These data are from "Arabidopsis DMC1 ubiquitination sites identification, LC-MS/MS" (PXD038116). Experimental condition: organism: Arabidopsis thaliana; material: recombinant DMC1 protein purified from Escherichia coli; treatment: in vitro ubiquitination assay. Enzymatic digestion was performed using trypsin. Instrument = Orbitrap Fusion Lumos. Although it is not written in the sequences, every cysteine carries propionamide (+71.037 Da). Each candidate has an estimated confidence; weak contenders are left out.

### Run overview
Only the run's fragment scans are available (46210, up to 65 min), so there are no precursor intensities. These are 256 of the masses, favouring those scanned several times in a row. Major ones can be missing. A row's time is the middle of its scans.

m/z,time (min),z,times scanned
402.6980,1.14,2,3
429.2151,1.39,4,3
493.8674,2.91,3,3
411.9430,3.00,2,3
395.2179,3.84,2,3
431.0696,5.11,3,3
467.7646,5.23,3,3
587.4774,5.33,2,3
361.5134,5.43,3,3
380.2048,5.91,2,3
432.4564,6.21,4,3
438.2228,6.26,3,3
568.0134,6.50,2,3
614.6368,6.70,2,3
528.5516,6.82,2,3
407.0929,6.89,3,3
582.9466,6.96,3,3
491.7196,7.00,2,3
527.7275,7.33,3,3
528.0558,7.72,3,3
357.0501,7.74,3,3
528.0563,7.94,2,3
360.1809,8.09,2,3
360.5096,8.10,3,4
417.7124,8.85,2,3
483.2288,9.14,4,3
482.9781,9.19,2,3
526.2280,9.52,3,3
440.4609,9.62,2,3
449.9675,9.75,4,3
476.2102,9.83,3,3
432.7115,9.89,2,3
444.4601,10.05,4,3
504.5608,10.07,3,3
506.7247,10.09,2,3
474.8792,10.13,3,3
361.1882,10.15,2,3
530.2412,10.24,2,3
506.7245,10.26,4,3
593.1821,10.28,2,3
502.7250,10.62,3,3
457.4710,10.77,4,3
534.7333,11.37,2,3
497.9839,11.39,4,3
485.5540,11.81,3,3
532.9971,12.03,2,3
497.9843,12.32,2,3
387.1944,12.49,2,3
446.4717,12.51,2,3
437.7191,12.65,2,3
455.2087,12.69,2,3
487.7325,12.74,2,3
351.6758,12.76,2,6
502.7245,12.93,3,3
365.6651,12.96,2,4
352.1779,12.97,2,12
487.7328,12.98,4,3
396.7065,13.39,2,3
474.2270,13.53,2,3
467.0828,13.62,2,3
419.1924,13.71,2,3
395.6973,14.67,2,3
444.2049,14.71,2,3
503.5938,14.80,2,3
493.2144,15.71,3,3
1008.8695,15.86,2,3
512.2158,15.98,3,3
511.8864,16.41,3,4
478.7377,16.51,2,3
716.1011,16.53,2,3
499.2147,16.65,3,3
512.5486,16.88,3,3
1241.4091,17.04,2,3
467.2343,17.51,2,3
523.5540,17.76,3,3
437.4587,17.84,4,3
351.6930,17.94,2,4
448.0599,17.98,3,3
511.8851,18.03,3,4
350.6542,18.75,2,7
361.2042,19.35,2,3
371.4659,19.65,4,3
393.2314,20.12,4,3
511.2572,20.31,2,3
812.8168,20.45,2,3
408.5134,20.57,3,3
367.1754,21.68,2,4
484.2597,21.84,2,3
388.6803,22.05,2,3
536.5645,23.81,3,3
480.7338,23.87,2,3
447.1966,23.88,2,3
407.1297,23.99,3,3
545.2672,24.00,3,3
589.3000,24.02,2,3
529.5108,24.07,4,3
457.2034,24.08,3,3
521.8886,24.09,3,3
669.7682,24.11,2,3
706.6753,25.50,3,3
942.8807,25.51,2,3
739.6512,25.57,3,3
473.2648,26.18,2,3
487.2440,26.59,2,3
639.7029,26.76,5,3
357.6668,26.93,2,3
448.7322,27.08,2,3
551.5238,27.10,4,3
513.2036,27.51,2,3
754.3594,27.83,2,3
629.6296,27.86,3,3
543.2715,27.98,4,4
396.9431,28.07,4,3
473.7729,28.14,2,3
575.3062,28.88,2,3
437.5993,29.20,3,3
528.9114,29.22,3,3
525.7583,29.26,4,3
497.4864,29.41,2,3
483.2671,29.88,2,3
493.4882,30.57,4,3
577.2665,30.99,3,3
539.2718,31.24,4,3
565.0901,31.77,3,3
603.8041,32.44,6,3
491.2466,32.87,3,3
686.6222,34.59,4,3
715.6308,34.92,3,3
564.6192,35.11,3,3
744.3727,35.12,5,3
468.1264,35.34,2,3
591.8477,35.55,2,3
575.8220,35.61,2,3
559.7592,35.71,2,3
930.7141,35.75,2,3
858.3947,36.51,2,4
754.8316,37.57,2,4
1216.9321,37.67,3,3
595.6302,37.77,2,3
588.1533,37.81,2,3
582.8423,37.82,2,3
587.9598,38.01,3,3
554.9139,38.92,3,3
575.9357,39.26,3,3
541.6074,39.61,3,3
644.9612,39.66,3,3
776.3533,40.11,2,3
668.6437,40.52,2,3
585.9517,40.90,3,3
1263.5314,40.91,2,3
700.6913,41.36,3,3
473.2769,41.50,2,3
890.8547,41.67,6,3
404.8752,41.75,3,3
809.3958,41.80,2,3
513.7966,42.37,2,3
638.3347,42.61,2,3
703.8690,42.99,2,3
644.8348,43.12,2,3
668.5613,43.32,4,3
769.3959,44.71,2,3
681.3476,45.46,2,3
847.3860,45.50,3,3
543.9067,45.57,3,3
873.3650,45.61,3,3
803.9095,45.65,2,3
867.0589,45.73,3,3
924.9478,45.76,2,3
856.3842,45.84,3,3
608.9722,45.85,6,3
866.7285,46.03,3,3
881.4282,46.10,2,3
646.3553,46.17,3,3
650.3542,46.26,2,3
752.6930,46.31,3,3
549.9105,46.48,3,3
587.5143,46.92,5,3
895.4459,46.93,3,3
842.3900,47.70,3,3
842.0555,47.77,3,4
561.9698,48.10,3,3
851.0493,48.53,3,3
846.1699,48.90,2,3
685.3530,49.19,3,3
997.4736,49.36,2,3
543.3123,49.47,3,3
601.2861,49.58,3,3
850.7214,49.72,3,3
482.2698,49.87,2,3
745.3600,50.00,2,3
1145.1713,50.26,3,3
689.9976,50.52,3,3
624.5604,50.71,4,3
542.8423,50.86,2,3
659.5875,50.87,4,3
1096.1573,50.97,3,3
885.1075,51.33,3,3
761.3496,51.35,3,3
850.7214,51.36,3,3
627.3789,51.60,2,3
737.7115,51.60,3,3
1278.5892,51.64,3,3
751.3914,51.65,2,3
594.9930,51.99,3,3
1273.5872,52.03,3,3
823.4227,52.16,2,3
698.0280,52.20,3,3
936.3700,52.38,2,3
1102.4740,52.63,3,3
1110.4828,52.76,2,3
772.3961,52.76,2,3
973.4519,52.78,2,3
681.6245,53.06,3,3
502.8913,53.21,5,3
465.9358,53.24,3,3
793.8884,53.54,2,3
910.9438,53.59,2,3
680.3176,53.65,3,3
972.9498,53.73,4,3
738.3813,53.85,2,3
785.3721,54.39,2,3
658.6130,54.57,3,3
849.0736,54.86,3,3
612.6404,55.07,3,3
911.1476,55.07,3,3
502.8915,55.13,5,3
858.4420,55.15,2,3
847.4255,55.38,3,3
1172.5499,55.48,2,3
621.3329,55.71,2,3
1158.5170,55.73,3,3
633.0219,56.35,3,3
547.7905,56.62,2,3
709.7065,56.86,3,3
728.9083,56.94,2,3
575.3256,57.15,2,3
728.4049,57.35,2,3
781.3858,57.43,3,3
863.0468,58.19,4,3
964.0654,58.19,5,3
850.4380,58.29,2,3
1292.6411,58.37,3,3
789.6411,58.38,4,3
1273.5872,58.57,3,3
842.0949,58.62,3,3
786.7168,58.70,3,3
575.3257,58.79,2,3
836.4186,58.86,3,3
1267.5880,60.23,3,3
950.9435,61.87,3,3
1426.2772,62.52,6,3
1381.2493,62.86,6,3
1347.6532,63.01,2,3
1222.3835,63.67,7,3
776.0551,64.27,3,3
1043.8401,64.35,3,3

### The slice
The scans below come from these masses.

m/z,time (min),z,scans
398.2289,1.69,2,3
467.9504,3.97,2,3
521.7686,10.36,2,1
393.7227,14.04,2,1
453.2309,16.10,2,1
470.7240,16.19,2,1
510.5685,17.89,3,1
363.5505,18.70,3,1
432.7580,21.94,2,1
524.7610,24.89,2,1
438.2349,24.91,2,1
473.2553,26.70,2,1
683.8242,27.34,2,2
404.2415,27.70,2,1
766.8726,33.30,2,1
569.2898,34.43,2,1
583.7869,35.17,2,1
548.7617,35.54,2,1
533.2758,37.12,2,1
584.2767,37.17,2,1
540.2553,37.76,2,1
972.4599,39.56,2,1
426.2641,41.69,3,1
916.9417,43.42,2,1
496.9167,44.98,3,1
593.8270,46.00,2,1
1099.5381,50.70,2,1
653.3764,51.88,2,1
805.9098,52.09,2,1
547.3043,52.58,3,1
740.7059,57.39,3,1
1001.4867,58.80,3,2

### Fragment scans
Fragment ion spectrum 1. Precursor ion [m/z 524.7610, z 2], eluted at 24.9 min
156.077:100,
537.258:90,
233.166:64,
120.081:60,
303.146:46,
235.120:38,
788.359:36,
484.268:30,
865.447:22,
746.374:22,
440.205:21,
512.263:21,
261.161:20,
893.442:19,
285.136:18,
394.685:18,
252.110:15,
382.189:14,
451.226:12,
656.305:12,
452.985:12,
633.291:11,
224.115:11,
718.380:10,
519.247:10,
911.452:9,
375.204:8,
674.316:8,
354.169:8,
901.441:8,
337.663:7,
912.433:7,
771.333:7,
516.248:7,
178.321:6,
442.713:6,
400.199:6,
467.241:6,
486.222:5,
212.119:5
Best match: FLNHPHFH, probability 99%
Fragment assignments:
156.077:100 "y1",
537.258:90 "y4",
233.166:64 "a2",
120.081:60 "Imm-F",
303.146:46 "y2",
235.120:38 "int. HP",
788.359:36 "y6",
484.268:30 "a4",
865.447:22 "a7",
746.374:22 "b6",
440.205:21 "y3",
512.263:21 "b4",
261.161:20 "b2",
893.442:19 "b7",
285.136:18 "y2-H2O",
394.685:18 "y6++",
252.110:15 "int. NH",
382.189:14 "int. PHF",
451.226:12 "y7++",
656.305:12 "unknown",
452.985:12 "unknown",
633.291:11 "unknown",
224.115:11 "int. NH-CO",
718.380:10 "a6",
519.247:10 "y4-H2O",
911.452:9 "unknown",
375.204:8 "b3",
674.316:8 "y5",
354.169:8 "unknown",
901.441:8 "y7",
337.663:7 "y5++",
912.433:7 "unknown",
771.333:7 "y6-NH3",
516.248:7 "precursor-NH3++",
178.321:6 "unknown",
442.713:6 "y7-NH3++",
400.199:6 "unknown",
467.241:6 "unknown",
486.222:5 "int. NHPH",
212.119:5 "unknown"

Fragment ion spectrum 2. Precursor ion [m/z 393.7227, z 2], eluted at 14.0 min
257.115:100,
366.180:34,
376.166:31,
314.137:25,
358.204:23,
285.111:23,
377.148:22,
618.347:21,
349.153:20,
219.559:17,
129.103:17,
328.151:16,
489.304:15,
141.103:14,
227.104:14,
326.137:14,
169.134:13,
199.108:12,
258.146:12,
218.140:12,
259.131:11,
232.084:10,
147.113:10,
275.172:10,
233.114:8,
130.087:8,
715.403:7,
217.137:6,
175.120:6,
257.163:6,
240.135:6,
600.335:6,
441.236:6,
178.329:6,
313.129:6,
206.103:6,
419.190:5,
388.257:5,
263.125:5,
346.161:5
Best match: APETLQK, probability 99%
Fragment assignments:
257.115:100 "unknown",
366.180:34 "unknown",
376.166:31 "unknown",
314.137:25 "unknown",
358.204:23 "y6++",
285.111:23 "unknown",
377.148:22 "unknown",
618.347:21 "y5",
349.153:20 "unknown",
219.559:17 "unknown",
129.103:17 "y1-H2O",
328.151:16 "int. PET",
489.304:15 "y4",
141.103:14 "a2",
227.104:14 "unknown",
326.137:14 "unknown",
169.134:13 "unknown",
199.108:12 "unknown",
258.146:12 "y2-NH3",
218.140:12 "unknown",
259.131:11 "unknown",
232.084:10 "unknown",
147.113:10 "y1",
275.172:10 "y2",
233.114:8 "unknown",
130.087:8 "y1-NH3",
715.403:7 "y6",
217.137:6 "unknown",
175.120:6 "unknown",
257.163:6 "y2-H2O",
240.135:6 "unknown",
600.335:6 "y5-H2O",
441.236:6 "int. PETL",
178.329:6 "unknown",
313.129:6 "unknown",
206.103:6 "unknown",
419.190:5 "unknown",
388.257:5 "y3",
263.125:5 "unknown",
346.161:5 "unknown"

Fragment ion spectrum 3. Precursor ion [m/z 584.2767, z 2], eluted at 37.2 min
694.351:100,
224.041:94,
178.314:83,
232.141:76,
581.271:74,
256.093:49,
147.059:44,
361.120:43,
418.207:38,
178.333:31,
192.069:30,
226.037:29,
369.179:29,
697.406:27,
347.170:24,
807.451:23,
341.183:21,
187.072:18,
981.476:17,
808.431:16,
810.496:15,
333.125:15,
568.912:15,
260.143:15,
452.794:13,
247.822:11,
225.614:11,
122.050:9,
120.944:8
Best match: ADCLLYAN[+0.9840]GR, probability 99%
Fragment assignments:
694.351:100 "y6",
224.041:94 "unknown",
178.314:83 "unknown",
232.141:76 "y2",
581.271:74 "y5",
256.093:49 "unknown",
147.059:44 "unknown",
361.120:43 "b3",
418.207:38 "y4",
178.333:31 "unknown",
192.069:30 "unknown",
226.037:29 "unknown",
369.179:29 "unknown",
697.406:27 "unknown",
347.170:24 "y3",
807.451:23 "y7",
341.183:21 "unknown",
187.072:18 "b2",
981.476:17 "y8",
808.431:16 "unknown",
810.496:15 "unknown",
333.125:15 "a3",
568.912:15 "unknown",
260.143:15 "unknown",
452.794:13 "unknown",
247.822:11 "unknown",
225.614:11 "unknown",
122.050:9 "unknown",
120.944:8 "unknown"

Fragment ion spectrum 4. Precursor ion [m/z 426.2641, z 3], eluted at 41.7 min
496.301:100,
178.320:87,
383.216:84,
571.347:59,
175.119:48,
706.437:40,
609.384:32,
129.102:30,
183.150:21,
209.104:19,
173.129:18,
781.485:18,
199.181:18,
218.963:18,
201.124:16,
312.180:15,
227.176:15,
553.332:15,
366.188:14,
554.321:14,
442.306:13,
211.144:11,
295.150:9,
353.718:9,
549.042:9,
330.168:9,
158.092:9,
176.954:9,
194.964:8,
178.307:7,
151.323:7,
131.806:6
Best match: KLSLEPLIAHR, probability 99%
Fragment assignments:
496.301:100 "y4",
178.320:87 "unknown",
383.216:84 "y3",
571.347:59 "b5",
175.119:48 "y1",
706.437:40 "y6",
609.384:32 "y5",
129.102:30 "unknown",
183.150:21 "int. PL-CO",
209.104:19 "int. AH",
173.129:18 "int. LS-CO",
781.485:18 "b7",
199.181:18 "int. LI-CO",
218.963:18 "unknown",
201.124:16 "int. LS",
312.180:15 "y2",
227.176:15 "int. LI",
553.332:15 "b5-H2O",
366.188:14 "y3-NH3",
554.321:14 "b5-NH3",
442.306:13 "b4",
211.144:11 "int. PL",
295.150:9 "y2-NH3",
353.718:9 "y6++",
549.042:9 "unknown",
330.168:9 "int. SLE",
158.092:9 "y1-NH3",
176.954:9 "unknown",
194.964:8 "unknown",
178.307:7 "unknown",
151.323:7 "unknown",
131.806:6 "unknown"

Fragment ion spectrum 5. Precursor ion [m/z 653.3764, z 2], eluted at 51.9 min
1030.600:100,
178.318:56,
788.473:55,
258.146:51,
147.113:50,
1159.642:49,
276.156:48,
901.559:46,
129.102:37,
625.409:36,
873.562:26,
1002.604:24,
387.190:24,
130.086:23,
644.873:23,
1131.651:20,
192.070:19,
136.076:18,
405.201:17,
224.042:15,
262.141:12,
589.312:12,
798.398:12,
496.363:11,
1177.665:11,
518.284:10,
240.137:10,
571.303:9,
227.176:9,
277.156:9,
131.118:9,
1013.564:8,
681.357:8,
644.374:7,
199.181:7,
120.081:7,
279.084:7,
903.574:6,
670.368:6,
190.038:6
Best match: RLLLEYLEEK, probability 99%
Fragment assignments:
1030.600:100 "b8",
178.318:56 "unknown",
788.473:55 "b6",
258.146:51 "y2-H2O",
147.113:50 "y1",
1159.642:49 "b9",
276.156:48 "y2",
901.559:46 "b7",
129.102:37 "y1-H2O",
625.409:36 "b5",
873.562:26 "a7",
1002.604:24 "a8",
387.190:24 "y3-H2O",
130.086:23 "y1-NH3",
644.873:23 "precursor-NH3++",
1131.651:20 "y9-H2O",
192.070:19 "unknown",
136.076:18 "Imm-Y",
405.201:17 "y3",
224.042:15 "unknown",
262.141:12 "unknown",
589.312:12 "unknown",
798.398:12 "unknown",
496.363:11 "b4",
1177.665:11 "unknown",
518.284:10 "y4",
240.137:10 "unknown",
571.303:9 "unknown",
227.176:9 "int. LL",
277.156:9 "int. YL",
131.118:9 "unknown",
1013.564:8 "b8-NH3",
681.357:8 "y5",
644.374:7 "precursor-H2O++",
199.181:7 "int. LL-CO",
120.081:7 "unknown",
279.084:7 "unknown",
903.574:6 "unknown",
670.368:6 "unknown",
190.038:6 "unknown"

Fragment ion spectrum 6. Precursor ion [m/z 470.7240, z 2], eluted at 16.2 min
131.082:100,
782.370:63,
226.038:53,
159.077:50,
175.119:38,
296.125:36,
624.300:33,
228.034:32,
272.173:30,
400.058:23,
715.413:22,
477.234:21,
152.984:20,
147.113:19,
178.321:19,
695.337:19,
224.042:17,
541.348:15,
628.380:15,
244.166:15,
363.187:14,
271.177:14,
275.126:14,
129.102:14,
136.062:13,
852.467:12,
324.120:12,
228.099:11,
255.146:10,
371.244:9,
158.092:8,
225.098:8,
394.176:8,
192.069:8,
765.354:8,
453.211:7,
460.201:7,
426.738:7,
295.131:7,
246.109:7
Best match: SASAFNTDK, probability 99%
Fragment assignments:
131.082:100 "a2",
782.370:63 "y7",
226.038:53 "unknown",
159.077:50 "b2",
175.119:38 "unknown",
296.125:36 "unknown",
624.300:33 "y5",
228.034:32 "unknown",
272.173:30 "unknown",
400.058:23 "unknown",
715.413:22 "unknown",
477.234:21 "y4",
152.984:20 "unknown",
147.113:19 "y1",
178.321:19 "unknown",
695.337:19 "y6",
224.042:17 "unknown",
541.348:15 "unknown",
628.380:15 "unknown",
244.166:15 "unknown",
363.187:14 "y3",
271.177:14 "unknown",
275.126:14 "unknown",
129.102:14 "y1-H2O",
136.062:13 "unknown",
852.467:12 "unknown",
324.120:12 "unknown",
228.099:11 "b3-H2O",
255.146:10 "unknown",
371.244:9 "unknown",
158.092:8 "unknown",
225.098:8 "unknown",
394.176:8 "unknown",
192.069:8 "unknown",
765.354:8 "unknown",
453.211:7 "unknown",
460.201:7 "y4-NH3",
426.738:7 "unknown",
295.131:7 "unknown",
246.109:7 "b3"

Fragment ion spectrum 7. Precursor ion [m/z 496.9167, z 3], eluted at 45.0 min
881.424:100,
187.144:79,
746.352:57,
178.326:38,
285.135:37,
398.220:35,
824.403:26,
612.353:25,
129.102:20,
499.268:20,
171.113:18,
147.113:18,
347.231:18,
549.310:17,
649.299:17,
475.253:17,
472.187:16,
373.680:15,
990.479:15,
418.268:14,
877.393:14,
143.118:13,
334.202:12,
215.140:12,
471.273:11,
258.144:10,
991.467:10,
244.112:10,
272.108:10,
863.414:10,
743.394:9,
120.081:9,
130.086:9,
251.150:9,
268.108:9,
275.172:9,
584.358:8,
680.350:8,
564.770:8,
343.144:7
Best match: TIFHLMPCAEQK, probability 99%
Fragment assignments:
881.424:100 "unknown",
187.144:79 "a2",
746.352:57 "y6",
178.326:38 "unknown",
285.135:37 "int. FH",
398.220:35 "int. IFH",
824.403:26 "unknown",
612.353:25 "b5",
129.102:20 "y1-H2O",
499.268:20 "b4",
171.113:18 "unknown",
147.113:18 "y1",
347.231:18 "unknown",
549.310:17 "unknown",
649.299:17 "y5",
475.253:17 "y4",
472.187:16 "int. PCAE",
373.680:15 "y6++",
990.479:15 "y8",
418.268:14 "unknown",
877.393:14 "y7",
143.118:13 "unknown",
334.202:12 "unknown",
215.140:12 "b2",
471.273:11 "a4",
258.144:10 "y2-NH3",
991.467:10 "unknown",
244.112:10 "int. PC-CO",
272.108:10 "int. PC",
863.414:10 "unknown",
743.394:9 "b6",
120.081:9 "Imm-F",
130.086:9 "y1-NH3",
251.150:9 "int. HL",
268.108:9 "unknown",
275.172:9 "y2",
584.358:8 "a5",
680.350:8 "unknown",
564.770:8 "unknown",
343.144:7 "int. PCA"

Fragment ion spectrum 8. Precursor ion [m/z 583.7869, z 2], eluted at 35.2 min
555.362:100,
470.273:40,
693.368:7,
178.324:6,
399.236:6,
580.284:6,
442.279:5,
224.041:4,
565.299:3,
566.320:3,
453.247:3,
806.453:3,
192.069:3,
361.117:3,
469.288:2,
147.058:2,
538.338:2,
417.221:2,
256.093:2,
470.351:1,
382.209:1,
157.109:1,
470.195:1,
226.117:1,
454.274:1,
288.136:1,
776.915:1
Against scan 3, the neutral mass is about 0.98 Da lighter. Shared peaks include that scan's b3. Shifted by that mass: scan 3's y4 to 417.221, y5 to 580.284, y6 to 693.368, y7 to 806.453.
Best match: ADCLLYANGR, probability 90%
Fragment assignments:
555.362:100 "unknown",
470.273:40 "unknown",
693.368:7 "y6",
178.324:6 "unknown",
399.236:6 "unknown",
580.284:6 "y5",
442.279:5 "unknown",
224.041:4 "unknown",
565.299:3 "unknown",
566.320:3 "unknown",
453.247:3 "unknown",
806.453:3 "y7",
192.069:3 "unknown",
361.117:3 "b3",
469.288:2 "unknown",
147.058:2 "unknown",
538.338:2 "unknown",
417.221:2 "y4",
256.093:2 "unknown",
470.351:1 "unknown",
382.209:1 "unknown",
157.109:1 "y1-H2O",
470.195:1 "unknown",
226.117:1 "unknown",
454.274:1 "unknown",
288.136:1 "unknown",
776.915:1 "unknown"

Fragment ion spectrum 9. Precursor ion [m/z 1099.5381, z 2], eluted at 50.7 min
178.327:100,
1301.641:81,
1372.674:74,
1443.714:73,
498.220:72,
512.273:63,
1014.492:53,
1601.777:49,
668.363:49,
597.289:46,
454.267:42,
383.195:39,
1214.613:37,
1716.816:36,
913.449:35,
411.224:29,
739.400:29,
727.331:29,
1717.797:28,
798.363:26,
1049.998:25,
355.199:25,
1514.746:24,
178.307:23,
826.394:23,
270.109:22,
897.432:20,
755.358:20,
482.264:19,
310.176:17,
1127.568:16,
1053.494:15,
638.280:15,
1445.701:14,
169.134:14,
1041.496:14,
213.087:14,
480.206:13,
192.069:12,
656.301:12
Best match: VPDGLDSAAASSITCAGVTTYK, probability 99%
Fragment assignments:
178.327:100 "unknown",
1301.641:81 "y12",
1372.674:74 "y13",
1443.714:73 "y14",
498.220:72 "int. PDGLD",
512.273:63 "y4",
1014.492:53 "y9",
1601.777:49 "y16",
668.363:49 "y6",
597.289:46 "b6",
454.267:42 "a5",
383.195:39 "int. PDGL",
1214.613:37 "y11",
1716.816:36 "y17",
913.449:35 "y8",
411.224:29 "y3",
739.400:29 "y7",
727.331:29 "unknown",
1717.797:28 "unknown",
798.363:26 "unknown",
1049.998:25 "y21++",
355.199:25 "unknown",
1514.746:24 "y15",
178.307:23 "unknown",
826.394:23 "b9",
270.109:22 "int. PDG",
897.432:20 "b10",
755.358:20 "b8",
482.264:19 "b5",
310.176:17 "y2",
1127.568:16 "y10",
1053.494:15 "b12-H2O",
638.280:15 "unknown",
1445.701:14 "unknown",
169.134:14 "a2",
1041.496:14 "y21-NH3++",
213.087:14 "int. PD",
480.206:13 "unknown",
192.069:12 "unknown",
656.301:12 "unknown"

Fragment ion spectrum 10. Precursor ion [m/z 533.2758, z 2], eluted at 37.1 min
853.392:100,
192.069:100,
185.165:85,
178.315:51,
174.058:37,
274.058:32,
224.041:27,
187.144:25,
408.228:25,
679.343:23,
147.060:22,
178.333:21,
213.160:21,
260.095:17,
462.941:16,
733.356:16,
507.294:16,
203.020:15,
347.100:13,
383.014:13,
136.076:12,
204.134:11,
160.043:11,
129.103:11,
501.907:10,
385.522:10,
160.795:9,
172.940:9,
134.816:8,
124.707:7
Best match: LVCGDVGFGK, probability 99%
Fragment assignments:
853.392:100 "y8",
192.069:100 "unknown",
185.165:85 "a2",
178.315:51 "unknown",
174.058:37 "unknown",
274.058:32 "unknown",
224.041:27 "unknown",
187.144:25 "unknown",
408.228:25 "y4",
679.343:23 "y7",
147.060:22 "unknown",
178.333:21 "unknown",
213.160:21 "b2",
260.095:17 "unknown",
462.941:16 "unknown",
733.356:16 "unknown",
507.294:16 "y5",
203.020:15 "unknown",
347.100:13 "unknown",
383.014:13 "unknown",
136.076:12 "unknown",
204.134:11 "y2",
160.043:11 "unknown",
129.103:11 "y1-H2O",
501.907:10 "unknown",
385.522:10 "unknown",
160.795:9 "unknown",
172.940:9 "unknown",
134.816:8 "unknown",
124.707:7 "unknown"

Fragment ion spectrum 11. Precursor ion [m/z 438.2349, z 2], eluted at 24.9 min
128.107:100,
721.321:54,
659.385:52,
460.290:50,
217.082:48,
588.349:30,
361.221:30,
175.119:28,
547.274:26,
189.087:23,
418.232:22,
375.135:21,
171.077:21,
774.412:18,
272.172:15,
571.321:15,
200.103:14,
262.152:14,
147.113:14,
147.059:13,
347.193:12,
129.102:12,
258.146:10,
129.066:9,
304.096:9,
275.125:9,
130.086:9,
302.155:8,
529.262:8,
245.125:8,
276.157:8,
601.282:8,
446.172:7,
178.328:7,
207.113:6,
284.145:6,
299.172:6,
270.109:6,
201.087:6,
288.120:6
Best match: TDAQVVSR, probability 99%
Fragment assignments:
128.107:100 "unknown",
721.321:54 "unknown",
659.385:52 "y6",
460.290:50 "y4",
217.082:48 "b2",
588.349:30 "y5",
361.221:30 "y3",
175.119:28 "y1",
547.274:26 "unknown",
189.087:23 "a2",
418.232:22 "unknown",
375.135:21 "unknown",
171.077:21 "unknown",
774.412:18 "y7",
272.172:15 "unknown",
571.321:15 "y5-NH3",
200.103:14 "int. AQ",
262.152:14 "y2",
147.113:14 "unknown",
147.059:13 "unknown",
347.193:12 "unknown",
129.102:12 "unknown",
258.146:10 "unknown",
129.066:9 "unknown",
304.096:9 "unknown",
275.125:9 "unknown",
130.086:9 "unknown",
302.155:8 "unknown",
529.262:8 "unknown",
245.125:8 "y2-NH3",
276.157:8 "unknown",
601.282:8 "unknown",
446.172:7 "unknown",
178.328:7 "unknown",
207.113:6 "unknown",
284.145:6 "unknown",
299.172:6 "int. AQV",
270.109:6 "b3-H2O",
201.087:6 "unknown",
288.120:6 "b3"

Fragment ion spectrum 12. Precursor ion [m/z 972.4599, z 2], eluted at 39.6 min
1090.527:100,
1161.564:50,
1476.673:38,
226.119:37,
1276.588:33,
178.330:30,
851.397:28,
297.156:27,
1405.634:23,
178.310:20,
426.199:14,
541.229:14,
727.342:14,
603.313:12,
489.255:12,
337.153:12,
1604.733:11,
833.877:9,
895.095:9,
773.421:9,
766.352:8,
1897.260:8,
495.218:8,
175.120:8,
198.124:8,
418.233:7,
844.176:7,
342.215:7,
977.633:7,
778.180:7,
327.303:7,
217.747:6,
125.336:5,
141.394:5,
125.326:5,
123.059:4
Best match: LEPQAEDAPLNNYANER, probability 99%
Fragment assignments:
1090.527:100 "y9",
1161.564:50 "y10",
1476.673:38 "y13",
226.119:37 "int. PQ",
1276.588:33 "y11",
178.330:30 "unknown",
851.397:28 "y15++",
297.156:27 "int. PQA",
1405.634:23 "y12",
178.310:20 "unknown",
426.199:14 "int. EPQA",
541.229:14 "int. PQAED",
727.342:14 "unknown",
603.313:12 "unknown",
489.255:12 "unknown",
337.153:12 "unknown",
1604.733:11 "y14",
833.877:9 "unknown",
895.095:9 "unknown",
773.421:9 "unknown",
766.352:8 "y6",
1897.260:8 "unknown",
495.218:8 "unknown",
175.120:8 "y1",
198.124:8 "int. PQ-CO",
418.233:7 "unknown",
844.176:7 "unknown",
342.215:7 "unknown",
977.633:7 "unknown",
778.180:7 "unknown",
327.303:7 "unknown",
217.747:6 "unknown",
125.336:5 "unknown",
141.394:5 "unknown",
125.326:5 "unknown",
123.059:4 "unknown"

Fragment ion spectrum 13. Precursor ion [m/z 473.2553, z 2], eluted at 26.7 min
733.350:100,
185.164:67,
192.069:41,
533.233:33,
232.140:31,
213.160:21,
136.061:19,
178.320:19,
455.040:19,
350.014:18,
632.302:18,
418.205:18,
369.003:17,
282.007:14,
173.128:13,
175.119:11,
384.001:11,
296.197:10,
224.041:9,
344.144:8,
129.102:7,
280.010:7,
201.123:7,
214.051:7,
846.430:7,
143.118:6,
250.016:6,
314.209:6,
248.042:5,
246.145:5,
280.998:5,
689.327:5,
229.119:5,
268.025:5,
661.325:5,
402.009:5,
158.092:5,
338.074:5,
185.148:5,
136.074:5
Best match: VITVDADGR, probability 99%
Fragment assignments:
733.350:100 "y7",
185.164:67 "a2",
192.069:41 "unknown",
533.233:33 "y5",
232.140:31 "y2",
213.160:21 "b2",
136.061:19 "unknown",
178.320:19 "unknown",
455.040:19 "unknown",
350.014:18 "unknown",
632.302:18 "y6",
418.205:18 "y4",
369.003:17 "unknown",
282.007:14 "unknown",
173.128:13 "int. TV-CO",
175.119:11 "y1",
384.001:11 "unknown",
296.197:10 "b3-H2O",
224.041:9 "unknown",
344.144:8 "unknown",
129.102:7 "unknown",
280.010:7 "unknown",
201.123:7 "int. TV",
214.051:7 "unknown",
846.430:7 "y8",
143.118:6 "unknown",
250.016:6 "unknown",
314.209:6 "b3",
248.042:5 "unknown",
246.145:5 "unknown",
280.998:5 "unknown",
689.327:5 "unknown",
229.119:5 "unknown",
268.025:5 "unknown",
661.325:5 "unknown",
402.009:5 "unknown",
158.092:5 "y1-NH3",
338.074:5 "unknown",
185.148:5 "unknown",
136.074:5 "unknown"

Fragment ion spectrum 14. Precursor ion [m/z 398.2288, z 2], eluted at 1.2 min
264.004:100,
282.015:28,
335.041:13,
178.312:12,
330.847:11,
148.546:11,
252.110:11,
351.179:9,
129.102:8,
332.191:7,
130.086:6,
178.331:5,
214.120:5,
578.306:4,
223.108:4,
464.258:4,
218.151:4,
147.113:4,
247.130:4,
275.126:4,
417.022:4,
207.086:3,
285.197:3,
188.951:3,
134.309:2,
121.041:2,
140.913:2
Best match: HNVLNAK, probability 99%
Fragment assignments:
264.004:100 "unknown",
282.015:28 "unknown",
335.041:13 "unknown",
178.312:12 "unknown",
330.847:11 "unknown",
148.546:11 "unknown",
252.110:11 "b2",
351.179:9 "b3",
129.102:8 "y1-H2O",
332.191:7 "y3",
130.086:6 "y1-NH3",
178.331:5 "unknown",
214.120:5 "unknown",
578.306:4 "b5",
223.108:4 "unknown",
464.258:4 "b4",
218.151:4 "y2",
147.113:4 "y1",
247.130:4 "unknown",
275.126:4 "unknown",
417.022:4 "unknown",
207.086:3 "unknown",
285.197:3 "unknown",
188.951:3 "unknown",
134.309:2 "unknown",
121.041:2 "unknown",
140.913:2 "unknown"

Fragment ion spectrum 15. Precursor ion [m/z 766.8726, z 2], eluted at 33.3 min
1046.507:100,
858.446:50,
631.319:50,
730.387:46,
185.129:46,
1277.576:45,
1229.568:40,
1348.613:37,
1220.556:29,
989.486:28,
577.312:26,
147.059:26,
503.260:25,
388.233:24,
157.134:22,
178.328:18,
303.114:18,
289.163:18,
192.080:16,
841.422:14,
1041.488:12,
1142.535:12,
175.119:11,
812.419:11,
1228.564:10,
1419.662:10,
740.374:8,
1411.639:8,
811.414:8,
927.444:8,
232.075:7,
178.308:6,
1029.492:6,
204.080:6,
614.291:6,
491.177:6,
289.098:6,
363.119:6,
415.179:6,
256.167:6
Best match: IAAGCGMQVQDVNR, probability 99%
Fragment assignments:
1046.507:100 "y9",
858.446:50 "y7",
631.319:50 "y5",
730.387:46 "y6",
185.129:46 "b2",
1277.576:45 "y11",
1229.568:40 "unknown",
1348.613:37 "y12",
1220.556:29 "y10",
989.486:28 "y8",
577.312:26 "unknown",
147.059:26 "unknown",
503.260:25 "y4",
388.233:24 "y3",
157.134:22 "a2",
178.328:18 "unknown",
303.114:18 "int. AGC",
289.163:18 "y2",
192.080:16 "unknown",
841.422:14 "y7-NH3",
1041.488:12 "unknown",
1142.535:12 "unknown",
175.119:11 "y1",
812.419:11 "unknown",
1228.564:10 "unknown",
1419.662:10 "y13",
740.374:8 "unknown",
1411.639:8 "unknown",
811.414:8 "unknown",
927.444:8 "unknown",
232.075:7 "int. GC",
178.308:6 "unknown",
1029.492:6 "unknown",
204.080:6 "int. GC-CO",
614.291:6 "y5-NH3",
491.177:6 "int. CGMQ",
289.098:6 "int. GCG",
363.119:6 "int. CGM",
415.179:6 "unknown",
256.167:6 "b3"

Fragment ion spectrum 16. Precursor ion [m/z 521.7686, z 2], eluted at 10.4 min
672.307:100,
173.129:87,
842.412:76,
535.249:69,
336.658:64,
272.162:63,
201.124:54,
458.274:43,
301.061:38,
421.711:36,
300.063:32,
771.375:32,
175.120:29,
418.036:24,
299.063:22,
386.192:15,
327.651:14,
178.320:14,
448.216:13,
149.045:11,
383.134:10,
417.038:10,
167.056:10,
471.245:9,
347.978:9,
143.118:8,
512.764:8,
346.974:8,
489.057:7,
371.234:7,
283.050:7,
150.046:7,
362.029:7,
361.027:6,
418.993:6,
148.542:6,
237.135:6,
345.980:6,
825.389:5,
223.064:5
Best match: TVAVHSSADR, probability 99%
Fragment assignments:
672.307:100 "y6",
173.129:87 "a2",
842.412:76 "y8",
535.249:69 "y5",
336.658:64 "y6++",
272.162:63 "b3",
201.124:54 "b2",
458.274:43 "unknown",
301.061:38 "unknown",
421.711:36 "y8++",
300.063:32 "unknown",
771.375:32 "y7",
175.120:29 "y1",
418.036:24 "unknown",
299.063:22 "unknown",
386.192:15 "y7++",
327.651:14 "y6-H2O++",
178.320:14 "unknown",
448.216:13 "y4",
149.045:11 "unknown",
383.134:10 "unknown",
417.038:10 "unknown",
167.056:10 "unknown",
471.245:9 "y9++",
347.978:9 "unknown",
143.118:8 "unknown",
512.764:8 "precursor-H2O++",
346.974:8 "unknown",
489.057:7 "unknown",
371.234:7 "b4",
283.050:7 "unknown",
150.046:7 "unknown",
362.029:7 "unknown",
361.027:6 "unknown",
418.993:6 "unknown",
148.542:6 "unknown",
237.135:6 "int. VH",
345.980:6 "unknown",
825.389:5 "y8-NH3",
223.064:5 "unknown"

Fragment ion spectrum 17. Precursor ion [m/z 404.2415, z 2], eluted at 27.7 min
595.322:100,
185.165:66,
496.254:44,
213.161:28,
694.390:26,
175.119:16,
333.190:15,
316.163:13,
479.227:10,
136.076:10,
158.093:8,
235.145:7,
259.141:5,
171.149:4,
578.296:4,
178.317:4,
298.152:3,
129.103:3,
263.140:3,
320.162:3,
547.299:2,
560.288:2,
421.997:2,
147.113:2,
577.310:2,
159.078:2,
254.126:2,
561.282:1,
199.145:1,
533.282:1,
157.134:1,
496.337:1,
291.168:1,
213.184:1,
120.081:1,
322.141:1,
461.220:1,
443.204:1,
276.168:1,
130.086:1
Best match: IVVYGTR, probability 99%
Fragment assignments:
595.322:100 "y5",
185.165:66 "a2",
496.254:44 "y4",
213.161:28 "b2",
694.390:26 "y6",
175.119:16 "y1",
333.190:15 "y3",
316.163:13 "y3-NH3",
479.227:10 "y4-NH3",
136.076:10 "Imm-Y",
158.093:8 "y1-NH3",
235.145:7 "int. VY-CO",
259.141:5 "y2-NH3",
171.149:4 "int. VV-CO",
578.296:4 "y5-NH3",
178.317:4 "unknown",
298.152:3 "unknown",
129.103:3 "unknown",
263.140:3 "int. VY",
320.162:3 "int. VYG",
547.299:2 "unknown",
560.288:2 "unknown",
421.997:2 "unknown",
147.113:2 "unknown",
577.310:2 "y5-H2O",
159.078:2 "int. GT",
254.126:2 "unknown",
561.282:1 "unknown",
199.145:1 "int. VV",
533.282:1 "unknown",
157.134:1 "unknown",
496.337:1 "unknown",
291.168:1 "unknown",
213.184:1 "unknown",
120.081:1 "unknown",
322.141:1 "int. YGT",
461.220:1 "unknown",
443.204:1 "unknown",
276.168:1 "y2",
130.086:1 "unknown"

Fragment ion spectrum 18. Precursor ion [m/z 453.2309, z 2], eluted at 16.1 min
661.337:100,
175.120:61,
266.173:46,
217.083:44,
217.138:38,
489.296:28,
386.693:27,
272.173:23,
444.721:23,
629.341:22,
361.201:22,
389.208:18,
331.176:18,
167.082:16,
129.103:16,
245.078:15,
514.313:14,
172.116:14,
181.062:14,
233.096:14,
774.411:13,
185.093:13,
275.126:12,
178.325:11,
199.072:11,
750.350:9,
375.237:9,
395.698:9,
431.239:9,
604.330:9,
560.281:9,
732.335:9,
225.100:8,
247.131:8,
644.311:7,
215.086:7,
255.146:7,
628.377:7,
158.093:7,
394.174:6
Best match: MLTEQQR, probability 98%
Fragment assignments:
661.337:100 "y5",
175.120:61 "y1",
266.173:46 "unknown",
217.083:44 "unknown",
217.138:38 "a2",
489.296:28 "unknown",
386.693:27 "unknown",
272.173:23 "unknown",
444.721:23 "precursor-NH3++",
629.341:22 "unknown",
361.201:22 "unknown",
389.208:18 "unknown",
331.176:18 "unknown",
167.082:16 "unknown",
129.103:16 "unknown",
245.078:15 "unknown",
514.313:14 "unknown",
172.116:14 "unknown",
181.062:14 "unknown",
233.096:14 "unknown",
774.411:13 "y6",
185.093:13 "unknown",
275.126:12 "unknown",
178.325:11 "unknown",
199.072:11 "unknown",
750.350:9 "unknown",
375.237:9 "unknown",
395.698:9 "unknown",
431.239:9 "y3",
604.330:9 "unknown",
560.281:9 "y4",
732.335:9 "unknown",
225.100:8 "unknown",
247.131:8 "unknown",
644.311:7 "y5-NH3",
215.086:7 "unknown",
255.146:7 "unknown",
628.377:7 "unknown",
158.093:7 "y1-NH3",
394.174:6 "unknown"

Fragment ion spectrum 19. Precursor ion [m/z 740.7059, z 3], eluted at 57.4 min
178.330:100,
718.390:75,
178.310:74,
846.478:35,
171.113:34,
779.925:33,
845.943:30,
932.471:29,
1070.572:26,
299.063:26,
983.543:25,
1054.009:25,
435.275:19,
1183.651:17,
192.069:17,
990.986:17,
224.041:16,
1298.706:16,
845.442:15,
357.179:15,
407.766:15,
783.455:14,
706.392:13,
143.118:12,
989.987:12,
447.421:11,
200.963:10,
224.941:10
Best match: LGADCMFLDISHKPADFIR, probability 99%
Fragment assignments:
178.330:100 "unknown",
718.390:75 "y6",
178.310:74 "unknown",
846.478:35 "y7",
171.113:34 "b2",
779.925:33 "y13++",
845.943:30 "y14++ iso1",
932.471:29 "y15++",
1070.572:26 "y9",
299.063:26 "unknown",
983.543:25 "y8",
1054.009:25 "y18++",
435.275:19 "y3",
1183.651:17 "y10",
192.069:17 "unknown",
990.986:17 "unknown",
224.041:16 "unknown",
1298.706:16 "y11",
845.442:15 "y14++",
357.179:15 "b4",
407.766:15 "unknown",
783.455:14 "unknown",
706.392:13 "y12++",
143.118:12 "a2",
989.987:12 "y16++",
447.421:11 "unknown",
200.963:10 "unknown",
224.941:10 "unknown"

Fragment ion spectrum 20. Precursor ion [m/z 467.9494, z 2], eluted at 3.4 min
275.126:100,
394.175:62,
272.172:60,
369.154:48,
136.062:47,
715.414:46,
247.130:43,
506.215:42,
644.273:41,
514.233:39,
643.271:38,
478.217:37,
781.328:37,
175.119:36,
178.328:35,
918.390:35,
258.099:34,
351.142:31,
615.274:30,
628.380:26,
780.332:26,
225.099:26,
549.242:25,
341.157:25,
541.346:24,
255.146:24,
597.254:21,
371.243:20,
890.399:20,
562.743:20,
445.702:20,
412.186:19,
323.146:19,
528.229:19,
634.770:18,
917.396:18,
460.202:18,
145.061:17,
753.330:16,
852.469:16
Best match: unidentified

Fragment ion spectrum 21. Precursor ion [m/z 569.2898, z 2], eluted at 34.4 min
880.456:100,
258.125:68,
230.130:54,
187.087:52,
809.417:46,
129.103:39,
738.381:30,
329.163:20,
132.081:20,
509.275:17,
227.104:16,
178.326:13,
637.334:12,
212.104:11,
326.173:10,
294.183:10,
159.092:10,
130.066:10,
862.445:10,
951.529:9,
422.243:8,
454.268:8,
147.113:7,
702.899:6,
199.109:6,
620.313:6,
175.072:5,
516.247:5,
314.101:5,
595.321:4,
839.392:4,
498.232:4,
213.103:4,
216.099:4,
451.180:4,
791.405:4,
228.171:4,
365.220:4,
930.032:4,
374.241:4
Best match: AWAATQSGAFK, probability 99%
Fragment assignments:
880.456:100 "y9",
258.125:68 "b2",
230.130:54 "a2",
187.087:52 "unknown",
809.417:46 "y8",
129.103:39 "y1-H2O",
738.381:30 "y7",
329.163:20 "b3",
132.081:20 "unknown",
509.275:17 "y5",
227.104:16 "unknown",
178.326:13 "unknown",
637.334:12 "y6",
212.104:11 "unknown",
326.173:10 "unknown",
294.183:10 "y2",
159.092:10 "Imm-W",
130.066:10 "unknown",
862.445:10 "y9-H2O",
951.529:9 "unknown",
422.243:8 "y4",
454.268:8 "unknown",
147.113:7 "y1",
702.899:6 "unknown",
199.109:6 "unknown",
620.313:6 "y6-NH3",
175.072:5 "unknown",
516.247:5 "unknown",
314.101:5 "unknown",
595.321:4 "unknown",
839.392:4 "unknown",
498.232:4 "unknown",
213.103:4 "unknown",
216.099:4 "int. QS",
451.180:4 "unknown",
791.405:4 "y8-H2O",
228.171:4 "unknown",
365.220:4 "y3",
930.032:4 "unknown",
374.241:4 "unknown"

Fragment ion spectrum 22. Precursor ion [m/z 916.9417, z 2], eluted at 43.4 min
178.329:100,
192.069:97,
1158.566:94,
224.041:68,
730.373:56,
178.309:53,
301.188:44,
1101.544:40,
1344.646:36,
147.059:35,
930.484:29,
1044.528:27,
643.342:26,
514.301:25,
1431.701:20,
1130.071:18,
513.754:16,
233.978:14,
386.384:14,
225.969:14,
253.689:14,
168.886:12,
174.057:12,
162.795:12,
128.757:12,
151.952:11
Best match: LGCGSWGGNSISENVGPK, probability 90%
Fragment assignments:
178.329:100 "unknown",
192.069:97 "unknown",
1158.566:94 "y12",
224.041:68 "unknown",
730.373:56 "y7",
178.309:53 "unknown",
301.188:44 "y3",
1101.544:40 "y11",
1344.646:36 "y13",
147.059:35 "unknown",
930.484:29 "y9",
1044.528:27 "y10",
643.342:26 "y6",
514.301:25 "y5",
1431.701:20 "y14",
1130.071:18 "unknown",
513.754:16 "unknown",
233.978:14 "unknown",
386.384:14 "unknown",
225.969:14 "unknown",
253.689:14 "unknown",
168.886:12 "unknown",
174.057:12 "unknown",
162.795:12 "unknown",
128.757:12 "unknown",
151.952:11 "unknown"

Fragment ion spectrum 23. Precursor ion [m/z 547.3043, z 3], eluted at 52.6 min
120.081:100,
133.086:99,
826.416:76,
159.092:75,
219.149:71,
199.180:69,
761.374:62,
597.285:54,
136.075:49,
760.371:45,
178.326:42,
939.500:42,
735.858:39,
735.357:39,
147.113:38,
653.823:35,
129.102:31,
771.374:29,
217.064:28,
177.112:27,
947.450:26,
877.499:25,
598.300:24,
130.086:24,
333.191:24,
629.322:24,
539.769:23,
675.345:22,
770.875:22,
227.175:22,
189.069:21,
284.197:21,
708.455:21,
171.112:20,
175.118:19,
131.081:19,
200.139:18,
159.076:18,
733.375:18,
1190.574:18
Best match: ILGVNGFIGNHLTER, probability 90%
Fragment assignments:
120.081:100 "Imm-F",
133.086:99 "unknown",
826.416:76 "y7",
159.092:75 "unknown",
219.149:71 "unknown",
199.180:69 "a2",
761.374:62 "unknown",
597.285:54 "unknown",
136.075:49 "unknown",
760.371:45 "unknown",
178.326:42 "unknown",
939.500:42 "y8",
735.858:39 "unknown",
735.357:39 "unknown",
147.113:38 "unknown",
653.823:35 "unknown",
129.102:31 "unknown",
771.374:29 "unknown",
217.064:28 "unknown",
177.112:27 "unknown",
947.450:26 "unknown",
877.499:25 "unknown",
598.300:24 "unknown",
130.086:24 "unknown",
333.191:24 "unknown",
629.322:24 "y11++",
539.769:23 "unknown",
675.345:22 "unknown",
770.875:22 "unknown",
227.175:22 "b2",
189.069:21 "unknown",
284.197:21 "b3",
708.455:21 "unknown",
171.112:20 "unknown",
175.118:19 "y1",
131.081:19 "unknown",
200.139:18 "unknown",
159.076:18 "unknown",
733.375:18 "unknown",
1190.574:18 "unknown"

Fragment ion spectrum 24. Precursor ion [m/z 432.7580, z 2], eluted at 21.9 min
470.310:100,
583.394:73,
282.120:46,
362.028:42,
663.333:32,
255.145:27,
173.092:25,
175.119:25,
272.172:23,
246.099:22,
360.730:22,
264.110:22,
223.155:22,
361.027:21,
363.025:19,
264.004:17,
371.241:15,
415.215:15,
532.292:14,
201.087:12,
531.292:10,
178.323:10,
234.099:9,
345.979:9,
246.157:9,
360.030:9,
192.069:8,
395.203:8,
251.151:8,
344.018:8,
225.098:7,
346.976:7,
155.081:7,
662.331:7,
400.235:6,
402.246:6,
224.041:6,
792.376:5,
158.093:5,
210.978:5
Best match: GSHIVVPR, probability 99%
Fragment assignments:
470.310:100 "y4",
583.394:73 "y5",
282.120:46 "b3",
362.028:42 "unknown",
663.333:32 "unknown",
255.145:27 "y2-NH3",
173.092:25 "unknown",
175.119:25 "y1",
272.172:23 "y2",
246.099:22 "unknown",
360.730:22 "y6++",
264.110:22 "b3-H2O",
223.155:22 "int. HI-CO",
361.027:21 "unknown",
363.025:19 "unknown",
264.004:17 "unknown",
371.241:15 "y3",
415.215:15 "unknown",
532.292:14 "unknown",
201.087:12 "unknown",
531.292:10 "unknown",
178.323:10 "unknown",
234.099:9 "unknown",
345.979:9 "unknown",
246.157:9 "unknown",
360.030:9 "unknown",
192.069:8 "unknown",
395.203:8 "b4",
251.151:8 "int. HI",
344.018:8 "unknown",
225.098:7 "int. SH",
346.976:7 "unknown",
155.081:7 "unknown",
662.331:7 "unknown",
400.235:6 "unknown",
402.246:6 "unknown",
224.041:6 "unknown",
792.376:5 "unknown",
158.093:5 "y1-NH3",
210.978:5 "unknown"

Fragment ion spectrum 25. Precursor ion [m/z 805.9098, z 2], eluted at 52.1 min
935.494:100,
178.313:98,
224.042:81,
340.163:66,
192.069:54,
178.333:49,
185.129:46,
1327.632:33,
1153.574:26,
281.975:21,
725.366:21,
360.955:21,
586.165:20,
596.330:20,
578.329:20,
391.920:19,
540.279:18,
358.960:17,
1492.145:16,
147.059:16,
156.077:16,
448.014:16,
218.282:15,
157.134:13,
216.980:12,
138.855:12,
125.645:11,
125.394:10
Best match: LAVCSMPIGQSLPSH, probability 99%
Fragment assignments:
935.494:100 "y9",
178.313:98 "unknown",
224.042:81 "unknown",
340.163:66 "y3",
192.069:54 "unknown",
178.333:49 "unknown",
185.129:46 "b2",
1327.632:33 "y12",
1153.574:26 "y11",
281.975:21 "unknown",
725.366:21 "y7",
360.955:21 "unknown",
586.165:20 "unknown",
596.330:20 "unknown",
578.329:20 "unknown",
391.920:19 "unknown",
540.279:18 "y5",
358.960:17 "unknown",
1492.145:16 "unknown",
147.059:16 "unknown",
156.077:16 "y1",
448.014:16 "unknown",
218.282:15 "unknown",
157.134:13 "a2",
216.980:12 "unknown",
138.855:12 "unknown",
125.645:11 "unknown",
125.394:10 "unknown"

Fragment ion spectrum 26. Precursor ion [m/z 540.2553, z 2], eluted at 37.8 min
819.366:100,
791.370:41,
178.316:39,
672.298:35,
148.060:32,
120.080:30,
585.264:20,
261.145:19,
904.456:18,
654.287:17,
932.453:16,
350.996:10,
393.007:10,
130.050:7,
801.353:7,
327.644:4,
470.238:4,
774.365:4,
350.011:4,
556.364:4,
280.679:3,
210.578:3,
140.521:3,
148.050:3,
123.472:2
Best match: RTPDDSFLE, probability 99%
Fragment assignments:
819.366:100 "b7",
791.370:41 "a7",
178.316:39 "unknown",
672.298:35 "b6",
148.060:32 "y1",
120.080:30 "Imm-F",
585.264:20 "b5",
261.145:19 "y2",
904.456:18 "a8",
654.287:17 "b6-H2O",
932.453:16 "b8",
350.996:10 "unknown",
393.007:10 "unknown",
130.050:7 "y1-H2O",
801.353:7 "b7-H2O",
327.644:4 "b6-H2O++",
470.238:4 "b4",
774.365:4 "unknown",
350.011:4 "unknown",
556.364:4 "unknown",
280.679:3 "unknown",
210.578:3 "unknown",
140.521:3 "unknown",
148.050:3 "unknown",
123.472:2 "unknown"

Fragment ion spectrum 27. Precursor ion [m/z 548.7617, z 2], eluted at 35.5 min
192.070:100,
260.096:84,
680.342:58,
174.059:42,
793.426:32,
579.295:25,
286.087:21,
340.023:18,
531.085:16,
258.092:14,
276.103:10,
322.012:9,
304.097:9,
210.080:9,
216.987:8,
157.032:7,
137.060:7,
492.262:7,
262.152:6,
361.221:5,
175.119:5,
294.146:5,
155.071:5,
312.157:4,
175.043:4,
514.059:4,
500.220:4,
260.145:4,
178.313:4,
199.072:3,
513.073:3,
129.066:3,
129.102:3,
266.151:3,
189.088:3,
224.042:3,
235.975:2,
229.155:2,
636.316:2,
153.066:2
Best match: ECITSMVSR, probability 99%
Fragment assignments:
192.070:100 "unknown",
260.096:84 "unknown",
680.342:58 "y6",
174.059:42 "unknown",
793.426:32 "y7",
579.295:25 "y5",
286.087:21 "b2-H2O",
340.023:18 "unknown",
531.085:16 "unknown",
258.092:14 "unknown",
276.103:10 "a2",
322.012:9 "unknown",
304.097:9 "b2",
210.080:9 "unknown",
216.987:8 "unknown",
157.032:7 "unknown",
137.060:7 "unknown",
492.262:7 "y4",
262.152:6 "y2",
361.221:5 "y3",
175.119:5 "y1",
294.146:5 "unknown",
155.071:5 "unknown",
312.157:4 "unknown",
175.043:4 "unknown",
514.059:4 "unknown",
500.220:4 "b4-H2O",
260.145:4 "unknown",
178.313:4 "unknown",
199.072:3 "unknown",
513.073:3 "unknown",
129.066:3 "unknown",
129.102:3 "unknown",
266.151:3 "unknown",
189.088:3 "unknown",
224.042:3 "unknown",
235.975:2 "unknown",
229.155:2 "unknown",
636.316:2 "unknown",
153.066:2 "unknown"

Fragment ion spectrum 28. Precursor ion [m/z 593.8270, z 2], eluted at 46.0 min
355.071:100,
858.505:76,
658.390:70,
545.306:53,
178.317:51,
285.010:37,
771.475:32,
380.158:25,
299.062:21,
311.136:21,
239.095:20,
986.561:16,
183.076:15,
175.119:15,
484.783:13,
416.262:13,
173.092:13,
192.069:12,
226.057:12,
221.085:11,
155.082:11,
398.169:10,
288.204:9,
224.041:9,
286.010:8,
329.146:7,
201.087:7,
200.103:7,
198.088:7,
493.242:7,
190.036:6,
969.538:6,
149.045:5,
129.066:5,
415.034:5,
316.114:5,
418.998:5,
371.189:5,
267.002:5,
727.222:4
Best match: EAQSLLEQIR, probability 99%
Fragment assignments:
355.071:100 "unknown",
858.505:76 "y7",
658.390:70 "y5",
545.306:53 "y4",
178.317:51 "unknown",
285.010:37 "unknown",
771.475:32 "y6",
380.158:25 "unknown",
299.062:21 "unknown",
311.136:21 "b3-H2O",
239.095:20 "unknown",
986.561:16 "y8",
183.076:15 "b2-H2O",
175.119:15 "y1",
484.783:13 "y8-H2O++",
416.262:13 "y3",
173.092:13 "a2",
192.069:12 "unknown",
226.057:12 "unknown",
221.085:11 "unknown",
155.082:11 "unknown",
398.169:10 "b4-H2O",
288.204:9 "y2",
224.041:9 "unknown",
286.010:8 "unknown",
329.146:7 "b3",
201.087:7 "b2",
200.103:7 "int. AQ",
198.088:7 "unknown",
493.242:7 "unknown",
190.036:6 "unknown",
969.538:6 "y8-NH3",
149.045:5 "unknown",
129.066:5 "unknown",
415.034:5 "unknown",
316.114:5 "unknown",
418.998:5 "unknown",
371.189:5 "unknown",
267.002:5 "unknown",
727.222:4 "unknown"

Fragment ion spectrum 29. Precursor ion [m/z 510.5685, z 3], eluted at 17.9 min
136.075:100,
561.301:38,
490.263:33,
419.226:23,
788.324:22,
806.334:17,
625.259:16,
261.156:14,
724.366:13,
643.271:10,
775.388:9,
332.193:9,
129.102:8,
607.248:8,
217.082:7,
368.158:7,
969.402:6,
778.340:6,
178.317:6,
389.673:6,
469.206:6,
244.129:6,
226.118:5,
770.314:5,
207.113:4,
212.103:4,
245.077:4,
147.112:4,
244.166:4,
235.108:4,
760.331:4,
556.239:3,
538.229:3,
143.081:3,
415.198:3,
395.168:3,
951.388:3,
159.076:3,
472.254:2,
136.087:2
Best match: TEHTSSYYAASANK, probability 99%
Fragment assignments:
136.075:100 "Imm-Y",
561.301:38 "y6",
490.263:33 "y5",
419.226:23 "y4",
788.324:22 "b7-H2O",
806.334:17 "b7",
625.259:16 "b6-H2O",
261.156:14 "y2",
724.366:13 "y7",
643.271:10 "b6",
775.388:9 "unknown",
332.193:9 "y3",
129.102:8 "y1-H2O",
607.248:8 "unknown",
217.082:7 "unknown",
368.158:7 "b3",
969.402:6 "b8",
778.340:6 "a7",
178.317:6 "unknown",
389.673:6 "unknown",
469.206:6 "b4",
244.129:6 "y2-NH3",
226.118:5 "unknown",
770.314:5 "unknown",
207.113:4 "unknown",
212.103:4 "unknown",
245.077:4 "unknown",
147.112:4 "y1",
244.166:4 "unknown",
235.108:4 "b4++",
760.331:4 "unknown",
556.239:3 "b5",
538.229:3 "b5-H2O",
143.081:3 "int. AA",
415.198:3 "unknown",
395.168:3 "unknown",
951.388:3 "b8-H2O",
159.076:3 "int. AS",
472.254:2 "y5-H2O",
136.087:2 "unknown"

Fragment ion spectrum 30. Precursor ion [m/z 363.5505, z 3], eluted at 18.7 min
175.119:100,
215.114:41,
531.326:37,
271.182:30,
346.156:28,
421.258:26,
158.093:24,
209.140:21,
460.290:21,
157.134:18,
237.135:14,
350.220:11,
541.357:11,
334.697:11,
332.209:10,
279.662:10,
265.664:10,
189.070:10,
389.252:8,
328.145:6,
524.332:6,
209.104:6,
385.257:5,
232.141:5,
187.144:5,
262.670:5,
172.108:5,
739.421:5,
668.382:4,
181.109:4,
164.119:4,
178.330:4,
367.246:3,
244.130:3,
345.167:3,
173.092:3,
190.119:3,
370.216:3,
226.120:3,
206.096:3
Best match: HVLAHAATIR, probability 99%
Fragment assignments:
175.119:100 "y1",
215.114:41 "unknown",
531.326:37 "y5",
271.182:30 "unknown",
346.156:28 "unknown",
421.258:26 "b4",
158.093:24 "y1-NH3",
209.140:21 "a2",
460.290:21 "y4",
157.134:18 "unknown",
237.135:14 "b2",
350.220:11 "b3",
541.357:11 "unknown",
334.697:11 "y6++",
332.209:10 "b3-H2O",
279.662:10 "b5++",
265.664:10 "unknown",
189.070:10 "unknown",
389.252:8 "y3",
328.145:6 "unknown",
524.332:6 "unknown",
209.104:6 "int. AH",
385.257:5 "unknown",
232.141:5 "unknown",
187.144:5 "unknown",
262.670:5 "unknown",
172.108:5 "unknown",
739.421:5 "y7",
668.382:4 "y6",
181.109:4 "int. AH-CO",
164.119:4 "unknown",
178.330:4 "unknown",
367.246:3 "unknown",
244.130:3 "int. AAT",
345.167:3 "unknown",
173.092:3 "int. AT",
190.119:3 "unknown",
370.216:3 "y7++",
226.120:3 "int. AAT-H2O",
206.096:3 "unknown"

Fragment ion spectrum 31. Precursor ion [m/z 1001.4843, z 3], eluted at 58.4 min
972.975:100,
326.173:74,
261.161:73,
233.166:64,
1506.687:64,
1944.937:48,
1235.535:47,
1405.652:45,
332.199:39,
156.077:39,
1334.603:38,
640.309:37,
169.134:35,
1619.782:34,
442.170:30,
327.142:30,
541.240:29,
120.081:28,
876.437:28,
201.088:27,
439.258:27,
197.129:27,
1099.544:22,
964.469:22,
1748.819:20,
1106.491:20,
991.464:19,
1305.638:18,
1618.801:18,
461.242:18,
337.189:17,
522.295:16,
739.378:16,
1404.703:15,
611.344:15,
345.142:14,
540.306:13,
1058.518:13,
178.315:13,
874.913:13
Best match: FLAETDQGPVPVEITAVEDDHVVVDGNH, probability 99%
Fragment assignments:
972.975:100 "y18++",
326.173:74 "int. PVE",
261.161:73 "b2",
233.166:64 "a2",
1506.687:64 "y14",
1944.937:48 "y18",
1235.535:47 "y11",
1405.652:45 "y13",
332.199:39 "b3",
156.077:39 "y1",
1334.603:38 "y12",
640.309:37 "y6",
169.134:35 "int. PV-CO",
1619.782:34 "y15",
442.170:30 "y4",
327.142:30 "y3",
541.240:29 "y5",
120.081:28 "Imm-F",
876.437:28 "y8",
201.088:27 "int. AE",
439.258:27 "int. PVEI",
197.129:27 "int. PV",
1099.544:22 "y21++",
964.469:22 "y18-NH3++",
1748.819:20 "y16",
1106.491:20 "y10",
991.464:19 "y9",
1305.638:18 "unknown",
1618.801:18 "unknown",
461.242:18 "b4",
337.189:17 "unknown",
522.295:16 "int. PVPVE",
739.378:16 "y7",
1404.703:15 "unknown",
611.344:15 "int. PVEITA",
345.142:14 "int. TDQ",
540.306:13 "int. PVEIT",
1058.518:13 "b10",
178.315:13 "unknown",
874.913:13 "y16++"

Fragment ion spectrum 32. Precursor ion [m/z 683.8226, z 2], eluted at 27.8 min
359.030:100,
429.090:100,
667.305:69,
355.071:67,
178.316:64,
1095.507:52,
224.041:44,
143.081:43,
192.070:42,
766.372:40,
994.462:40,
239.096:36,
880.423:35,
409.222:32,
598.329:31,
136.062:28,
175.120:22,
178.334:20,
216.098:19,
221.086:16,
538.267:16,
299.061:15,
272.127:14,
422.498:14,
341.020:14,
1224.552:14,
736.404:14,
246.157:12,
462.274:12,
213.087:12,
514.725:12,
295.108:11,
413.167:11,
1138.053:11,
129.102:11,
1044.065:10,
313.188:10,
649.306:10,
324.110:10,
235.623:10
Best match: AAETNNVEEYAR, probability 90%
Fragment assignments:
359.030:100 "unknown",
429.090:100 "unknown",
667.305:69 "y5",
355.071:67 "unknown",
178.316:64 "unknown",
1095.507:52 "y9",
224.041:44 "unknown",
143.081:43 "b2",
192.070:42 "unknown",
766.372:40 "y6",
994.462:40 "y8",
239.096:36 "unknown",
880.423:35 "y7",
409.222:32 "y3",
598.329:31 "unknown",
136.062:28 "unknown",
175.120:22 "y1",
178.334:20 "unknown",
216.098:19 "unknown",
221.086:16 "unknown",
538.267:16 "y4",
299.061:15 "unknown",
272.127:14 "b3",
422.498:14 "unknown",
341.020:14 "unknown",
1224.552:14 "y10",
736.404:14 "unknown",
246.157:12 "y2",
462.274:12 "unknown",
213.087:12 "unknown",
514.725:12 "unknown",
295.108:11 "unknown",
413.167:11 "unknown",
1138.053:11 "unknown",
129.102:11 "unknown",
1044.065:10 "unknown",
313.188:10 "unknown",
649.306:10 "y5-H2O",
324.110:10 "unknown",
235.623:10 "unknown"

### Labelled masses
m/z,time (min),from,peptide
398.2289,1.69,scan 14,HNVLNAK
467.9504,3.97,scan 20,not assigned
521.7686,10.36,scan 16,TVAVHSSADR
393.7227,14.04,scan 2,APETLQK
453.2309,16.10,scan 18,MLTEQQR
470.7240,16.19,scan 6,SASAFNTDK
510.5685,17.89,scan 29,TEHTSSYYAASANK
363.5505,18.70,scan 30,HVLAHAATIR
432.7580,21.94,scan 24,GSHIVVPR
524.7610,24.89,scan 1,FLNHPHFH
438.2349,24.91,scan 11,TDAQVVSR
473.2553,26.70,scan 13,VITVDADGR
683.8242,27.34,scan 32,AAETNNVEEYAR
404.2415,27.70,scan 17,IVVYGTR
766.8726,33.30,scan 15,IAAGCGMQVQDVNR
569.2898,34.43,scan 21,AWAATQSGAFK
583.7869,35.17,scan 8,ADCLLYANGR
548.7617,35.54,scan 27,ECITSMVSR
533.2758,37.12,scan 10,LVCGDVGFGK
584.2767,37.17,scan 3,ADCLLYAN[+0.9840]GR
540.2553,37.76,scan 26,RTPDDSFLE
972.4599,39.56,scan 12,LEPQAEDAPLNNYANER
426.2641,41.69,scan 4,KLSLEPLIAHR
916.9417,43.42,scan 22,LGCGSWGGNSISENVGPK
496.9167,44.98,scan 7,TIFHLMPCAEQK
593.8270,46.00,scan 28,EAQSLLEQIR
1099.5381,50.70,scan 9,VPDGLDSAAASSITCAGVTTYK
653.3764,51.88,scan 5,RLLLEYLEEK
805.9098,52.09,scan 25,LAVCSMPIGQSLPSH
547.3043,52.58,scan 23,ILGVNGFIGNHLTER
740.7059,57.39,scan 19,LGADCMFLDISHKPADFIR
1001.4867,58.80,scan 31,FLAETDQGPVPVEITAVEDDHVVVDGNH